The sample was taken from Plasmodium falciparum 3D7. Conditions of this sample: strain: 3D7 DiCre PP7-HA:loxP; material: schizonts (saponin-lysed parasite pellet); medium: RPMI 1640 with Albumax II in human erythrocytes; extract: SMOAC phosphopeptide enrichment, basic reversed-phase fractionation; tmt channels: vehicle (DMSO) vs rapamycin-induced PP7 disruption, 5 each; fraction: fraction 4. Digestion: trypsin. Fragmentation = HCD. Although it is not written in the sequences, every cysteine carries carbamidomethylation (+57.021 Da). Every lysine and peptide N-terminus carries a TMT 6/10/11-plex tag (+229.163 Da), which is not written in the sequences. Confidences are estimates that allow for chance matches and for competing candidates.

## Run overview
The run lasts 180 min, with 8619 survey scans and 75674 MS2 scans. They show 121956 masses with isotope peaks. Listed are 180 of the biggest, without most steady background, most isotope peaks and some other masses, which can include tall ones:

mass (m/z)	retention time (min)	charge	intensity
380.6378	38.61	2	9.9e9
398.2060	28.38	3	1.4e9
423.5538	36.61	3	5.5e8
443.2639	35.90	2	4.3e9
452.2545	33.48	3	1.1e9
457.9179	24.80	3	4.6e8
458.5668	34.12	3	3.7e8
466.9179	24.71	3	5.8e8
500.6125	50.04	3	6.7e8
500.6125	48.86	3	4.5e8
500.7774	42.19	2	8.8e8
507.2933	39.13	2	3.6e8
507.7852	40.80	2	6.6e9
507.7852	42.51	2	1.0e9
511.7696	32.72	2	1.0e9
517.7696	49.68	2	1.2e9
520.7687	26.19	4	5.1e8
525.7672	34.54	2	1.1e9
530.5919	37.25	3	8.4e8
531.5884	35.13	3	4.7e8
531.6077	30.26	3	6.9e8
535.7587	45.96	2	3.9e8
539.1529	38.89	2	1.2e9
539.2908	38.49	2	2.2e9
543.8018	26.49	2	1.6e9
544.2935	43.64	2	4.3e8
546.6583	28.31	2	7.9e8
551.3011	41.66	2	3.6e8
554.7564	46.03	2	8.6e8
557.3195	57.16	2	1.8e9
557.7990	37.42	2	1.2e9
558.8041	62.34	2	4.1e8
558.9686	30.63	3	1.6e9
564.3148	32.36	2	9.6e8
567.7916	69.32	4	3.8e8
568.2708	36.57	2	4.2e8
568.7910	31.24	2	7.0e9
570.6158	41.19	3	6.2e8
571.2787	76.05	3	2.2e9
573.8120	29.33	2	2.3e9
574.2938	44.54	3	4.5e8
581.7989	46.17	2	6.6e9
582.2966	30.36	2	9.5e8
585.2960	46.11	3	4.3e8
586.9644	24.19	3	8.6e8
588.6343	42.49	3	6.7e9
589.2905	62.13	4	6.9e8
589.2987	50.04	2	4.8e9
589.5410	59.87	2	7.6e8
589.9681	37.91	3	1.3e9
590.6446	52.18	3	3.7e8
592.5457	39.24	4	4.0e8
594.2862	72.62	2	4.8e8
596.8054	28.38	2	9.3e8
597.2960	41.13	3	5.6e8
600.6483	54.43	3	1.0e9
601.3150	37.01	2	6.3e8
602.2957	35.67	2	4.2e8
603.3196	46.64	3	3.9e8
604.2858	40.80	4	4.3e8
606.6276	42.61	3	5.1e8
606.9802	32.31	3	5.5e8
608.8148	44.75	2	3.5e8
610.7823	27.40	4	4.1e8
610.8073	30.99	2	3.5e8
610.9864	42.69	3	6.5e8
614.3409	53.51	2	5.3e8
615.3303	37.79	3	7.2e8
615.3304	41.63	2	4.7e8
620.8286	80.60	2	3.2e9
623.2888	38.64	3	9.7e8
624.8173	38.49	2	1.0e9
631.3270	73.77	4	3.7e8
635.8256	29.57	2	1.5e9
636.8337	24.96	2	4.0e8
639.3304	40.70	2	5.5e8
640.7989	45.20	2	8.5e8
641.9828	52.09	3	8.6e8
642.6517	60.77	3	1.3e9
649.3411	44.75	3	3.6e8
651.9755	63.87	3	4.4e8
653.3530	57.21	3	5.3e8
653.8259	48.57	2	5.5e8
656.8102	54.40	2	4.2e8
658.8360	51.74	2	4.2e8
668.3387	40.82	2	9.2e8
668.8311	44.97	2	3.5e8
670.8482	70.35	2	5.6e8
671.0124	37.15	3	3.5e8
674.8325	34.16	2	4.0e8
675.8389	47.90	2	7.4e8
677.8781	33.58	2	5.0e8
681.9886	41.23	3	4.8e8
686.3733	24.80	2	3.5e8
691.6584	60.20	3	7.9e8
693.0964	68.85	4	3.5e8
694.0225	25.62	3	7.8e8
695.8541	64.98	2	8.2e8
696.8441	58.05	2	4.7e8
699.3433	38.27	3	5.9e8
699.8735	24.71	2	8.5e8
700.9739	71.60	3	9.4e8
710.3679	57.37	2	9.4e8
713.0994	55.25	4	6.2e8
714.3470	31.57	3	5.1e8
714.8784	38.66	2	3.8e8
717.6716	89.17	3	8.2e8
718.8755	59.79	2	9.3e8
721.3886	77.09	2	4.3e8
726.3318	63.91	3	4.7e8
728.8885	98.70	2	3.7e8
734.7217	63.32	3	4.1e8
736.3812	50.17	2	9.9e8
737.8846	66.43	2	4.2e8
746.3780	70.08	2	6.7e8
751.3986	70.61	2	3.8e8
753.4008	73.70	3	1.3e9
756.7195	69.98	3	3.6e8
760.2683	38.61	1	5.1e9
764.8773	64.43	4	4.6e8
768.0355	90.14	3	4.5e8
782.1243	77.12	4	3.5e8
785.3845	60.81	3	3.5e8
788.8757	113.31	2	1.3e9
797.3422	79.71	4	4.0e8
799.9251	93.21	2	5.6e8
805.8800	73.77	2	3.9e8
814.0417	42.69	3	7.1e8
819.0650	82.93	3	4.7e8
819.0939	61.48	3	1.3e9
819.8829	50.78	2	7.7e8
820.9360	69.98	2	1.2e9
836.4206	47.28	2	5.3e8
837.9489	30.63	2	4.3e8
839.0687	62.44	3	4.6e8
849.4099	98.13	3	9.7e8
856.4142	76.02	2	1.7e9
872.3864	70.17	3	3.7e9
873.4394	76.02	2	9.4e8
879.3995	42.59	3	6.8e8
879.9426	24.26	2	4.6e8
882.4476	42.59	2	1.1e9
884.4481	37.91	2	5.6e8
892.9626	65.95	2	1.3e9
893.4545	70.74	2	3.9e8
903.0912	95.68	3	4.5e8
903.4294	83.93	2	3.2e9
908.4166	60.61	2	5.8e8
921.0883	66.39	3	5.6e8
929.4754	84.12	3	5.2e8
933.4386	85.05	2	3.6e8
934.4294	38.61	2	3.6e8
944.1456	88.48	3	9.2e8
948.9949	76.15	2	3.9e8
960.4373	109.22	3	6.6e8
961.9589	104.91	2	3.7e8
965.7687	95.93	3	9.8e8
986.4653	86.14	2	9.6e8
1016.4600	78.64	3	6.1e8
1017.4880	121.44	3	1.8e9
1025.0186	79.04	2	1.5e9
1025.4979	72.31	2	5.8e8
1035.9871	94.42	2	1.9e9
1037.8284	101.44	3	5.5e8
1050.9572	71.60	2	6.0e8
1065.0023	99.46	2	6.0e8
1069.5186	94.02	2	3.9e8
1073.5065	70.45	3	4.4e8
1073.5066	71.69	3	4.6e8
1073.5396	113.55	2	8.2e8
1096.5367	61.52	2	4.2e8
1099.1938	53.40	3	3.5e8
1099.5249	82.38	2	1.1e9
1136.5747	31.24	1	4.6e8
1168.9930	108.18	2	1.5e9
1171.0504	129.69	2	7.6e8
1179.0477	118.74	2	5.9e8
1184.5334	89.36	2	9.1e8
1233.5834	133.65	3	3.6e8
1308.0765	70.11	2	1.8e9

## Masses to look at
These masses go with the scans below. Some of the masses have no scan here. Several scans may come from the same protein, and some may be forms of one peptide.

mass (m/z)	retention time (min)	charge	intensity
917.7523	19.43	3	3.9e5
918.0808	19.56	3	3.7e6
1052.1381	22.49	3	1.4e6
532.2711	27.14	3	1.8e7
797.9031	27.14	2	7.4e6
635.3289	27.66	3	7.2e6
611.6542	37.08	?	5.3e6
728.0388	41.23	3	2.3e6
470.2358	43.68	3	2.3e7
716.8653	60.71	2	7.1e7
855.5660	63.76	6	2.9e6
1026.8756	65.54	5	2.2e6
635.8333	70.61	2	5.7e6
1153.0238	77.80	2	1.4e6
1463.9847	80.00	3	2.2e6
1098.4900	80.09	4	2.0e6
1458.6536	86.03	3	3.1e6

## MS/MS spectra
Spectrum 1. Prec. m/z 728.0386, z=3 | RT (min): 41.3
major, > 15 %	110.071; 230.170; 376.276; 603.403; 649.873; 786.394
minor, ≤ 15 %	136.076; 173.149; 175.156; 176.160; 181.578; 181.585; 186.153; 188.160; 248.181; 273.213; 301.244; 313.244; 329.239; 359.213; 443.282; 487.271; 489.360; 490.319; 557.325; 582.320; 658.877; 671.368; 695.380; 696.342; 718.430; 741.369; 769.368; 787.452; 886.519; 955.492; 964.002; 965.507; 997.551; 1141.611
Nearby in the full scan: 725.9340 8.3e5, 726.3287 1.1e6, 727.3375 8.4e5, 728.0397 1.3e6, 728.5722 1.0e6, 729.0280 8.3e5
Peak annotations: y1 +K (376.276), y2 +N (490.319), y3 +L (603.403), y4 +D (718.430), b1 +V (329.239), b2 +N (443.282), b3 +N (557.325), b4 +N (671.368), b5 +D (786.394), y5-H3PO4 (787.452), y6-H3PO4 (886.519), y9-H3PO4^2 (649.873), b5-NH3 (769.368), b11-H3PO4^2 (741.369), a1 (301.244), p-H3PO4^3 (695.380), intact tag (230.170)
Peptide call: VNNNDQRQVS[+79.9663]DLNK
Estimated confidence: secure, 99%
Alternative assignments: none
From: HECT-type E3 ubiquitin transferase (PF3D7_0826100, Q8IB94)

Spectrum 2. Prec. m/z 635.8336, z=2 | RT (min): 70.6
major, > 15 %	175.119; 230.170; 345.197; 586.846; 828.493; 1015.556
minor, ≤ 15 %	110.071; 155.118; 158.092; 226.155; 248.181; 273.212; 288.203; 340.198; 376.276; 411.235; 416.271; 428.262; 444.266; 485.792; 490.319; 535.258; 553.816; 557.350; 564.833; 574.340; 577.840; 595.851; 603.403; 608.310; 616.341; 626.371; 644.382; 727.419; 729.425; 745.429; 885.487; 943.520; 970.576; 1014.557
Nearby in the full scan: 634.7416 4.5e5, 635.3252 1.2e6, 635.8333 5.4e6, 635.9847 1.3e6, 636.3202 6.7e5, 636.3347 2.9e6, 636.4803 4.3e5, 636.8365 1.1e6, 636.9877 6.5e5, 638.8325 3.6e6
Peak annotations: y1 +R (175.119), y2 +I (288.203), b1 +D (345.197), b2 +V (444.266), b3 +L (557.350), b4 +S (644.382), b5 +T (745.429), y1-NH3 (158.092), y4-H3PO4 (428.262), y6-H3PO4 (616.341), y7-H3PO4 (729.425), y8-H3PO4 (828.493), b4-H2O (626.371), b5-H2O (727.419), b7-H3PO4 (885.487), a2 (416.271), p-H3PO4^2 (586.846), intact tag (230.170)
Peptide call: DVLSTAS[+79.9663]IR
Estimated confidence: secure, 98%
Alternative assignments: none
From: HECT-type E3 ubiquitin transferase (PF3D7_0826100, Q8IB94)

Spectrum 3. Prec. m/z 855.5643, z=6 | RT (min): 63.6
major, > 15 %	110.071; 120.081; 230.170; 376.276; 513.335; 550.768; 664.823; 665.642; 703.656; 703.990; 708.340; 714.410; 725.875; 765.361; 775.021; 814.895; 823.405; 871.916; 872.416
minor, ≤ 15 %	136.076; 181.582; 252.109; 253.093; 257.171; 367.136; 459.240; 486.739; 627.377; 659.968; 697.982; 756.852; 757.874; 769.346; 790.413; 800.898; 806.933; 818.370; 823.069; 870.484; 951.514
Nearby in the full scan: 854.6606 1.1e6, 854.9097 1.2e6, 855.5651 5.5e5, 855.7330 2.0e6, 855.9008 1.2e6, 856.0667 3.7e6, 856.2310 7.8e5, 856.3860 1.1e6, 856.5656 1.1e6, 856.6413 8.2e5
Peak annotations: y1 +K (376.276), y2 +H (513.335), y2^2 (257.171), y3 +N (627.377), y4 +S (714.410), b2 +ND (459.240), b6^2 (486.739), b7^2 +Q (550.768), b9^2 +LD (664.823), b10^2 +S (708.340), b11^2 +N (765.361), b12^2 +V (814.895), b13^2 +N (871.916), b15^3 +HD (665.642), b16^3 +N (703.656), b18^3 +VD (775.021), y12-H3PO4^2 (951.514), b11-NH3^2 (756.852), int(NH) (252.109), int(HD) (253.093), int(NHD) (367.136), imm. H (110.071), imm. F (120.081), imm. Y (136.076), intact tag (230.170), b16^3 13C (703.990), b13^2 13C (872.416)
Peptide call: NDRNNEQLDSNVNHDNVDENNTNSFYNKIS[+79.9663]NEQSNHK
Estimated confidence: uncertain, 45%
Alternative assignments: NDRNNEQLDSNVNHDNVDENNTNS[+79.9663]FYNKISNEQSNHK (outside chance, 15%); NDRNNEQLDSNVNHDNVDENNTNSFY[+79.9663]NKISNEQSNHK (outside chance, 15%); NDRNNEQLDSNVNHDNVDENNT[+79.9663]NSFYNKISNEQSNHK (outside chance, 10%); anything else (outside chance, 15%)
These differ only in where the modification sits.
From: HECT-type E3 ubiquitin transferase (PF3D7_0826100, Q8IB94)

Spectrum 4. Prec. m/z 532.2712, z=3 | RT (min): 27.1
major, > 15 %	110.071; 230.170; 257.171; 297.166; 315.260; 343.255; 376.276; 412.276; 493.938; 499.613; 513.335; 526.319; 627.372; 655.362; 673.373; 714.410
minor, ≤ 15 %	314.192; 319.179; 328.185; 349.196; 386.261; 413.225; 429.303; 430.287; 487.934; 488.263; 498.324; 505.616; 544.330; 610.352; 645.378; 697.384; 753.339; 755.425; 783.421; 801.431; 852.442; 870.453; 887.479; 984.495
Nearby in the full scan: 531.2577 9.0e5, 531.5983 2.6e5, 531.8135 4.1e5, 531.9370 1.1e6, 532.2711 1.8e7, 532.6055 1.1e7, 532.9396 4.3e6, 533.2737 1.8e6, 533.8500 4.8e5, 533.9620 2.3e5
Peak annotations: y1 +K (376.276), y2 +H (513.335), y2^2 (257.171), y3 +N (627.372), y3^2 (314.192), y4 +S (714.410), b1 +I (343.255), b4 +S[+79.9663]NE (753.339), y3-NH3 (610.352), y4-NH3 (697.384), y4-NH3^2 (349.196), y5-NH3^2 (413.225), b2-H3PO4 (412.276), b3-H3PO4 (526.319), b4-H3PO4 (655.362), b5-H3PO4 (783.421), b6-H3PO4 (870.453), b7-H3PO4 (984.495), a1 (315.260), p-H3PO4^3 (499.613), imm. H (110.071), intact tag (230.170)
Peptide call: IS[+79.9663]NEQSNHK
Estimated confidence: secure, 99%
Alternative assignments: none
From: HECT-type E3 ubiquitin transferase (PF3D7_0826100, Q8IB94)

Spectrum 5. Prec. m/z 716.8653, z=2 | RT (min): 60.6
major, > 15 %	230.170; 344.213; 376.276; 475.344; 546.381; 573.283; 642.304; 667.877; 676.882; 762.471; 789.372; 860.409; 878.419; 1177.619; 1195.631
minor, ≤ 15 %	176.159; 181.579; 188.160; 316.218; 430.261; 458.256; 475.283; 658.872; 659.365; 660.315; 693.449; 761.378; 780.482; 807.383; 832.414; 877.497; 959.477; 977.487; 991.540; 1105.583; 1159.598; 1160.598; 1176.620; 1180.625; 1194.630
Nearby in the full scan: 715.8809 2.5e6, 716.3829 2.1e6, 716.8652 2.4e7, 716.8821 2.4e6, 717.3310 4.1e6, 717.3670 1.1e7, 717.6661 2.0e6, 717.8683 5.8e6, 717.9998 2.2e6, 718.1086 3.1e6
Peak annotations: y1 +K (376.276), y2 +V (475.344), y3 +A (546.381), y4 +F (693.449), b1 +N (344.213), b2 +N (458.256), b3 +D (573.283), y5-H3PO4 (762.471), y6-H3PO4 (877.497), y7-H3PO4 (991.540), b4-H3PO4 (642.304), b5-H3PO4 (789.372), b6-H3PO4 (860.409), b7-H3PO4 (959.477), a1 (316.218), a2 (430.261), p-H3PO4^2 (667.877), intact tag (230.170)
Peptide call: NNDS[+79.9663]FAVK
Estimated confidence: secure, 99%
Alternative assignments: none
From: HECT-type E3 ubiquitin transferase (PF3D7_0826100, Q8IB94)

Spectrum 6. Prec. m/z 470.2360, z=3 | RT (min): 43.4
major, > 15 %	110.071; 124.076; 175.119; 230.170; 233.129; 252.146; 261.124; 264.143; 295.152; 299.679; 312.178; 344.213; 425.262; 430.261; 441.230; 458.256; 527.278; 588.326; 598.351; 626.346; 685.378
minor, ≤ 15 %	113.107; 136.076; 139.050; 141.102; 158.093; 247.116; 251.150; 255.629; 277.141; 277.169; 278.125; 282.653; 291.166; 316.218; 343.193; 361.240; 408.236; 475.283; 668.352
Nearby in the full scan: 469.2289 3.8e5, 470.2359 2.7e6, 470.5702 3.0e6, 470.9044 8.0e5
Peak annotations: y1 +R (175.119), y2 +H (312.178), y3 +I (425.262), y4 +Y (588.326), y5 +P (685.378), y5^2 (343.193), b1 +N (344.213), b2 +N (458.256), y1-NH3 (158.093), y2-NH3 (295.152), y3-NH3 (408.236), y5-NH3 (668.352), b2-NH3 (441.230), b3-H3PO4 (527.278), b4-H3PO4 (626.346), a1 (316.218), a2 (430.261), int(PY-CO) (233.129), int(IH) (251.150), int(PY) (261.124), imm. H (110.071), imm. Y (136.076), intact tag (230.170)
Peptide call: NNS[+79.9663]VPYIHR
Estimated confidence: secure, 99%
Alternative assignments: none
From: HECT-type E3 ubiquitin transferase (PF3D7_0826100, Q8IB94)

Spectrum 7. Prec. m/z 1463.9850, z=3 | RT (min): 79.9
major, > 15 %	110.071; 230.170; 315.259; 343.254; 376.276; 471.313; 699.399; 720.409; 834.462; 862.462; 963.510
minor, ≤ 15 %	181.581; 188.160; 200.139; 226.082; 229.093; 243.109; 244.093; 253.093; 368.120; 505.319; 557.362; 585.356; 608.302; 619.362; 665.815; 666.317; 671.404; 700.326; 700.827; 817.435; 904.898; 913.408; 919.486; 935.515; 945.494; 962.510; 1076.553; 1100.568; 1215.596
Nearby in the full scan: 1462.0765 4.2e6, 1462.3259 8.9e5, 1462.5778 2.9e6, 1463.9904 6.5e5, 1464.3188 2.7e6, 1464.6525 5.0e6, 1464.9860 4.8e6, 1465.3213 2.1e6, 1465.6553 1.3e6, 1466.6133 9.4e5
Peak annotations: y1 +K (376.276), y2 +E (505.319), y3 +N (619.362), y4 +T (720.409), y6 +QN (962.510), y7 +N (1076.553), b1 +I (343.254), b2 +Q (471.313), b3 +N (585.356), b4 +N (699.399), b5 +Y (862.462), b6 +T (963.510), b7 +H (1100.568), b8 +D (1215.596), b8^2 (608.302), b9^2 +D (665.815), b6-H2O (945.494), b10-H3PO4^2 (700.326), a1 (315.259), a3 (557.362), a4 (671.404), a5 (834.462), a6 (935.515), int(EN-H2O) (226.082), int(NN) (229.093), int(QN) (243.109), int(EN) (244.093), int(HD) (253.093), int(HDD) (368.120), imm. H (110.071), intact tag (230.170), b9^2 13C (666.317), b10-H3PO4^2 13C (700.827)
Peptide call: IQNNYTHDDS[+79.9663]M[+15.9949]NNNIVENENINECINQNTNEK
Estimated confidence: secure, 99%
Alternative assignments: none
From: HECT-type E3 ubiquitin transferase (PF3D7_0826100, Q8IB94)

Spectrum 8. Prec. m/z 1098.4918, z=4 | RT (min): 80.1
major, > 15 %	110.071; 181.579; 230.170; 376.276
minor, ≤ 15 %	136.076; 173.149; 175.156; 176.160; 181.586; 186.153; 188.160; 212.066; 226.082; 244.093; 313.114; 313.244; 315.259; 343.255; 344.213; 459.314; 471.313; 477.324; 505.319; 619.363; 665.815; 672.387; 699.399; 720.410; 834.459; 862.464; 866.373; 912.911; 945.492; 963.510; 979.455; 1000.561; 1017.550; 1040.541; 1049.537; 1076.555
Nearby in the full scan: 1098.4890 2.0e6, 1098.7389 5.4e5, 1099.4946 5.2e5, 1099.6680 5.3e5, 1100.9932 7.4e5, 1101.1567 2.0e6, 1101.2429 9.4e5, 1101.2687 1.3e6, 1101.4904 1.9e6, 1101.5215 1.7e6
Peak annotations: y1 +K (376.276), y2 +E (505.319), y3 +N (619.363), y4 +T (720.410), y5 +N (834.459), y7 +NQ (1076.555), b1 +I (343.255), b2 +Q (471.313), b4 +NN (699.399), b5 +Y (862.464), b6 +T (963.510), b9^2 +HDD (665.815), b6-H2O (945.492), a1 (315.259), imm. H (110.071), imm. Y (136.076), intact tag (230.170)
Peptide call: IQNNYTHDDS[+79.9663]M[+15.9949]NNNIVENENINECINQNTNEK with an M+1 precursor
Estimated confidence: favoured, 80%
Alternative assignments: anything else (outside chance, 20%)
From: HECT-type E3 ubiquitin transferase (PF3D7_0826100, Q8IB94), if the peptide is right

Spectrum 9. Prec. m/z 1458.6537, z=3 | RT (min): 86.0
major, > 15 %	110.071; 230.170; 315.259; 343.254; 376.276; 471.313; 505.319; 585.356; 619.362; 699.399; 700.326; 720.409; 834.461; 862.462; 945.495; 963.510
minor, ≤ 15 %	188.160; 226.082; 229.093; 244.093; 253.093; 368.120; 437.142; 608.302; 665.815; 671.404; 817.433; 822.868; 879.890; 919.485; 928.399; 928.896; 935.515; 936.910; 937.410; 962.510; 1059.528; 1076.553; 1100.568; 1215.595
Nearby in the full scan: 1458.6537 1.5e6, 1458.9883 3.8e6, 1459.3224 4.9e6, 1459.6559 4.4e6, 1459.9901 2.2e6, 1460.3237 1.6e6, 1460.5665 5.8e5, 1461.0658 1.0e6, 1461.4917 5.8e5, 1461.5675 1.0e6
Relative to scan 7, this peptide measures about 15.99 Da lighter. Shared peaks include that scan's b8^2, b9^2, y1, y2, y3, y4, y6 and y7.
Peak annotations: y1 +K (376.276), y2 +E (505.319), y3 +N (619.362), y4 +T (720.409), y6 +QN (962.510), y7 +N (1076.553), b1 +I (343.254), b2 +Q (471.313), b3 +N (585.356), b4 +N (699.399), b5 +Y (862.462), b6 +T (963.510), b7 +H (1100.568), b8 +D (1215.595), b8^2 (608.302), b9^2 +D (665.815), y5-NH3 (817.433), y7-NH3 (1059.528), b6-H2O (945.495), b10-H3PO4^2 (700.326), b12-H3PO4^2 (822.868), b13-H3PO4^2 (879.890), b14-H3PO4^2 (936.910), a1 (315.259), a4 (671.404), a6 (935.515), int(EN-H2O) (226.082), int(NN) (229.093), int(EN) (244.093), int(HD) (253.093), int(HDD) (368.120), imm. H (110.071), intact tag (230.170), b14-H3PO4^2 13C (937.410)
Peptide call: IQNNYTHDDS[+79.9663]MNNNIVENENINECINQNTNEK
Estimated confidence: secure, 99%
Alternative assignments: none
From: HECT-type E3 ubiquitin transferase (PF3D7_0826100, Q8IB94)

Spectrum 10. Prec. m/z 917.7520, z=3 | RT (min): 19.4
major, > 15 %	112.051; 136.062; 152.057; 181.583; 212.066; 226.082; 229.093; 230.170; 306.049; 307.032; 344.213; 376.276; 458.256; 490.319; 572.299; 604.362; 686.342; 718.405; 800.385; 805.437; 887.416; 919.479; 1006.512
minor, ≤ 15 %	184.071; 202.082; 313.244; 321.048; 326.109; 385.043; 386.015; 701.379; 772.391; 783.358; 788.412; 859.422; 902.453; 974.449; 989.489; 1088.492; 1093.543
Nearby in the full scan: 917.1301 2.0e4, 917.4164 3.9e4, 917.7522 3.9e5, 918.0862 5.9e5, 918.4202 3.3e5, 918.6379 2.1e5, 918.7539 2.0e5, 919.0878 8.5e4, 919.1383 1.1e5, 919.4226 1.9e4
Peak annotations: y1 +K (376.276), y2 +N (490.319), y3 +N (604.362), y4 +N (718.405), y5 +S (805.437), y6 +N (919.479), y7 +S (1006.512), y8 +S (1093.543), b1 +N (344.213), b2 +N (458.256), b3 +N (572.299), b4 +N (686.342), b5 +N (800.385), b6 +S (887.416), b7 +S (974.449), b8 +N (1088.492), y4-NH3 (701.379), y5-NH3 (788.412), y6-NH3 (902.453), y7-NH3 (989.489), b5-NH3 (783.358), a5 (772.391), a6 (859.422), int(NS-H2O) (184.071), int(NS) (202.082), int(NN) (229.093), intact tag (230.170)
Peptide call: NNNNNSSNNNNNNSSNSNNNK
Estimated confidence: secure, 99%
Alternative assignments: none
From: HECT-type E3 ubiquitin transferase (PF3D7_0826100, Q8IB94)

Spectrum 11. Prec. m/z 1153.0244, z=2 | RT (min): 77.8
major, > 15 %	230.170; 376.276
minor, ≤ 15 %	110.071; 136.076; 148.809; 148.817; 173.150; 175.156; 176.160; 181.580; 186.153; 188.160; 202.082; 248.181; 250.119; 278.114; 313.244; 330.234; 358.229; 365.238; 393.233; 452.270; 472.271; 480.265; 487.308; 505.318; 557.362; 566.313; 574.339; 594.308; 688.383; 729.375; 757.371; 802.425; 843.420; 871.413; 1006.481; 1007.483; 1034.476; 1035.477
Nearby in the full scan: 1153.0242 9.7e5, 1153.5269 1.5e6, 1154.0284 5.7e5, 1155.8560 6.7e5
Peak annotations: y1 +K (376.276), y2 +E (505.318), b1 +Y (393.233), b2 +S (480.265), b3 +N (594.308), b4 +Y (757.371), b5 +N (871.413), b6 +Y (1034.476), y2-H2O (487.308), y3-H3PO4 (574.339), y4-H3PO4 (688.383), y5-H3PO4 (802.425), a1 (365.238), a2 (452.270), a3 (566.313), a4 (729.375), a5 (843.420), a6 (1006.481), imm. Y (136.076), intact tag (230.170), a6 13C (1007.483)
Peptide call: YSNYNYIEENNS[+79.9663]EK
Estimated confidence: secure, 99%
Alternative assignments: none
From: RNA-binding protein, putative (PF3D7_1022000, Q8IJI3)

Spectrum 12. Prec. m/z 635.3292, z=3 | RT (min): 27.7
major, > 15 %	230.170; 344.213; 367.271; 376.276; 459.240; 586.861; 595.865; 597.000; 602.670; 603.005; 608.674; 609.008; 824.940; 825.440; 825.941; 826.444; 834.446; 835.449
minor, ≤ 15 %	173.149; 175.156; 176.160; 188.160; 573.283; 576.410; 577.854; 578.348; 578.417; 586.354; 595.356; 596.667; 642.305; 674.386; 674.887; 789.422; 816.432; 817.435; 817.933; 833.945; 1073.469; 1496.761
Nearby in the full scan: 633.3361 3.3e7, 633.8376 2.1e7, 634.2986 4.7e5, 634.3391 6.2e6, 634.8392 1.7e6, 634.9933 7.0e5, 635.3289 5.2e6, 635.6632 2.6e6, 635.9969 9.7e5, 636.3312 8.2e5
Peak annotations: -
Peptide call: unknown

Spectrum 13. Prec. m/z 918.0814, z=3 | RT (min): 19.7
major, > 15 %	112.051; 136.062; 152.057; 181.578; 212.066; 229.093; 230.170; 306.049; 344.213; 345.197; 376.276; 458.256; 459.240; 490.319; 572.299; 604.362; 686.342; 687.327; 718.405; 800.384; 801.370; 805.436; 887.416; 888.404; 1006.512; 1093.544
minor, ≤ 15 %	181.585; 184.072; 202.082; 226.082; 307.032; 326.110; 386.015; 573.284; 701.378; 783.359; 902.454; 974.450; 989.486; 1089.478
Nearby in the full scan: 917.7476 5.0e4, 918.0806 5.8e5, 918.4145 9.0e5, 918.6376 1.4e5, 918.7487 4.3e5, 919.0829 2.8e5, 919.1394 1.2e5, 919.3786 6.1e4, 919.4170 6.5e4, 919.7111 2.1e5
Against scan 10, this peptide measures about 0.99 Da heavier. The peaks in common include that scan's b7, y1, y2, y3, y4, y5, y7 and y8. Shifted by that mass: scan 10's b8 to 1089.478.
Peak annotations: y1 +K (376.276), y2 +N (490.319), y3 +N (604.362), y4 +N (718.405), y5 +S (805.436), y7 +SN (1006.512), y8 +S (1093.544), b1 +N (344.213), b2 +N (458.256), b3 +N (572.299), b4 +N (686.342), b5 +N (800.384), b6 +S (887.416), b7 +S (974.450), b8 +N[+0.9840] (1089.478), y4-NH3 (701.378), y6-NH3 (902.454), y7-NH3 (989.486), b5-NH3 (783.359), int(NS-H2O) (184.072), int(NS) (202.082), int(NN) (229.093), intact tag (230.170)
Peptide call: NNNNNSSN[+0.9840]NNNNNSSNSNNNK
Estimated confidence: favoured, 75%
Alternative assignments: anything else (outside chance, 25%)
From: HECT-type E3 ubiquitin transferase (PF3D7_0826100, Q8IB94), if the peptide is right

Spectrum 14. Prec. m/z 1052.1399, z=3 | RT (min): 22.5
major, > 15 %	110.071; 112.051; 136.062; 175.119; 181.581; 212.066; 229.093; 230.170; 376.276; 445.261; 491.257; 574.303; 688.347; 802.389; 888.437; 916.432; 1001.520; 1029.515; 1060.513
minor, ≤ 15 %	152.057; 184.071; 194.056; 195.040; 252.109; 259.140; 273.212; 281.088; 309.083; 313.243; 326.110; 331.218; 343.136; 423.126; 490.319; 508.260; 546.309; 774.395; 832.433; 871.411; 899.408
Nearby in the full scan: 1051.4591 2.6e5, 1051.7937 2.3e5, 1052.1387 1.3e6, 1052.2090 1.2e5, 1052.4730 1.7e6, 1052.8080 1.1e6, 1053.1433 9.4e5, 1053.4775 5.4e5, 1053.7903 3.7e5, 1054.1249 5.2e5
Peak annotations: y1 +R (175.119), y4 +SQT (491.257), y7 +NNI (832.433), y9 +NN (1060.513), b1 +T (331.218), b2 +N (445.261), b3 +E (574.303), b4 +N (688.347), b5 +N (802.389), b6 +N (916.432), b7 +I (1029.515), y2-NH3 (259.140), b6-NH3 (899.408), a3 (546.309), a5 (774.395), a6 (888.437), a7 (1001.520), int(NN) (229.093), int(HN) (252.109), int(NNN) (343.136), imm. H (110.071), intact tag (230.170)
Peptide call: TNENNNIHNNNNNENDNNNNISQTR
Estimated confidence: probable, 90%
Alternative assignments: none
From: HECT-type E3 ubiquitin transferase (PF3D7_0826100, Q8IB94)

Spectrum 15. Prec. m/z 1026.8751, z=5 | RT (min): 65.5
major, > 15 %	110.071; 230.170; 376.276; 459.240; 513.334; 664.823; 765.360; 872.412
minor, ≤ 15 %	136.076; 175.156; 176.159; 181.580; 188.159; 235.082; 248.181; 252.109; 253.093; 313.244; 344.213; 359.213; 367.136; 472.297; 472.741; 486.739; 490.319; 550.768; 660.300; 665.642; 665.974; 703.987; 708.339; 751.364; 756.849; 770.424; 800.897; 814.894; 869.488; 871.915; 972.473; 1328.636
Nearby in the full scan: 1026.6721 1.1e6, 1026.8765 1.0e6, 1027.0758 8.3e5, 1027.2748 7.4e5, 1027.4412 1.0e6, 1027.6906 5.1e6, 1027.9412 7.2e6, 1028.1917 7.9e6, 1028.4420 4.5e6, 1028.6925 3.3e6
Peak annotations: y1 +K (376.276), y2 +H (513.334), b1 +N (344.213), b2 +D (459.240), b6 (972.473), b6^2 (486.739), b7^2 +Q (550.768), b9 +LD (1328.636), b9^2 (664.823), b10^2 +S (708.339), b11^2 +N (765.360), b12^2 +V (814.894), b13^2 +N (871.915), b15^3 +HD (665.642), b11-NH3^2 (756.849), int(NH) (252.109), int(HD) (253.093), int(NHD) (367.136), imm. H (110.071), imm. Y (136.076), intact tag (230.170), b15^3 13C (665.974), b13^2 13C (872.412)
Peptide call: NDRNNEQLDSNVNHDNVDENNT[+79.9663]N[+0.9840]SFYNKISNEQSNHK with an M+1 precursor
Estimated confidence: outside chance, 10%
Alternative assignments: NDRNNEQLDSNVNHDNVDENNT[+79.9663]NSFYN[+0.9840]KISNEQSNHK with an M+1 precursor (outside chance, 10%); NDRNNEQLDSNVNHDNVDENN[+0.9840]T[+79.9663]NSFYNKISNEQSNHK with an M+1 precursor (outside chance, 10%); NDRNNEQLDSNVNHDNVDEN[+0.9840]NT[+79.9663]NSFYNKISNEQSNHK with an M+1 precursor (outside chance, 10%); anything else (uncertain, 60%)
From: HECT-type E3 ubiquitin transferase (PF3D7_0826100, Q8IB94), if the peptide is right

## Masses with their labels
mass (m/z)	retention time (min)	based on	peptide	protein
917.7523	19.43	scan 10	NNNNNSSNNNNNNSSNSNNNK	HECT-type E3 ubiquitin transferase (Q8IB94)
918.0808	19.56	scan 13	NNNNNSSN[+0.9840]NNNNNSSNSNNNK (uncertain)	HECT-type E3 ubiquitin transferase (Q8IB94), if the peptide is right
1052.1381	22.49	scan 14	TNENNNIHNNNNNENDNNNNISQTR	HECT-type E3 ubiquitin transferase (Q8IB94)
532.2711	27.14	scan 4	IS[+79.9663]NEQSNHK	HECT-type E3 ubiquitin transferase (Q8IB94)
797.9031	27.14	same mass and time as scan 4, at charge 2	IS[+79.9663]NEQSNHK	HECT-type E3 ubiquitin transferase (Q8IB94)
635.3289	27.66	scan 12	unlabelled	-
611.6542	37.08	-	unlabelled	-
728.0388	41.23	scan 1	VNNNDQRQVS[+79.9663]DLNK	HECT-type E3 ubiquitin transferase (Q8IB94)
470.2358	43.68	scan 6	NNS[+79.9663]VPYIHR	HECT-type E3 ubiquitin transferase (Q8IB94)
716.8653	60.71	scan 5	NNDS[+79.9663]FAVK	HECT-type E3 ubiquitin transferase (Q8IB94)
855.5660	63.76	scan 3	NDRNNEQLDSNVNHDNVDENNTNSFYNKIS[+79.9663]NEQSNHK (site uncertain)	HECT-type E3 ubiquitin transferase (Q8IB94)
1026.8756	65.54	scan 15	NDRNNEQLDSNVNHDNVDENNT[+79.9663]N[+0.9840]SFYNKISNEQSNHK with an M+1 precursor (only a guess)	HECT-type E3 ubiquitin transferase (Q8IB94), if the peptide is right
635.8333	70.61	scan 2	DVLSTAS[+79.9663]IR	HECT-type E3 ubiquitin transferase (Q8IB94)
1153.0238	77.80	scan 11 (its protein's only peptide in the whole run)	YSNYNYIEENNS[+79.9663]EK	RNA-binding protein, putative (Q8IJI3) (rests on one peptide)
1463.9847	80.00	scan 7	IQNNYTHDDS[+79.9663]M[+15.9949]NNNIVENENINECINQNTNEK	HECT-type E3 ubiquitin transferase (Q8IB94)
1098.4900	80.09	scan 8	IQNNYTHDDS[+79.9663]M[+15.9949]NNNIVENENINECINQNTNEK with an M+1 precursor (uncertain)	HECT-type E3 ubiquitin transferase (Q8IB94), if the peptide is right
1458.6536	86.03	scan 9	IQNNYTHDDS[+79.9663]MNNNIVENENINECINQNTNEK	HECT-type E3 ubiquitin transferase (Q8IB94)

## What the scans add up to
- Scans 1, 2, 3, 4, 5, 6, 7, 9, 10 and 14: 9 peptides of HECT-type E3 ubiquitin transferase (PF3D7_0826100, Q8IB94). These scans cover residues 5657-5664, 5875-5883, 6017-6055, 6570-6578, 7351-7371, 7973-8004 and 8074-8110 of its 8591 residues. Scans 8, 13 and 15 may belong here too.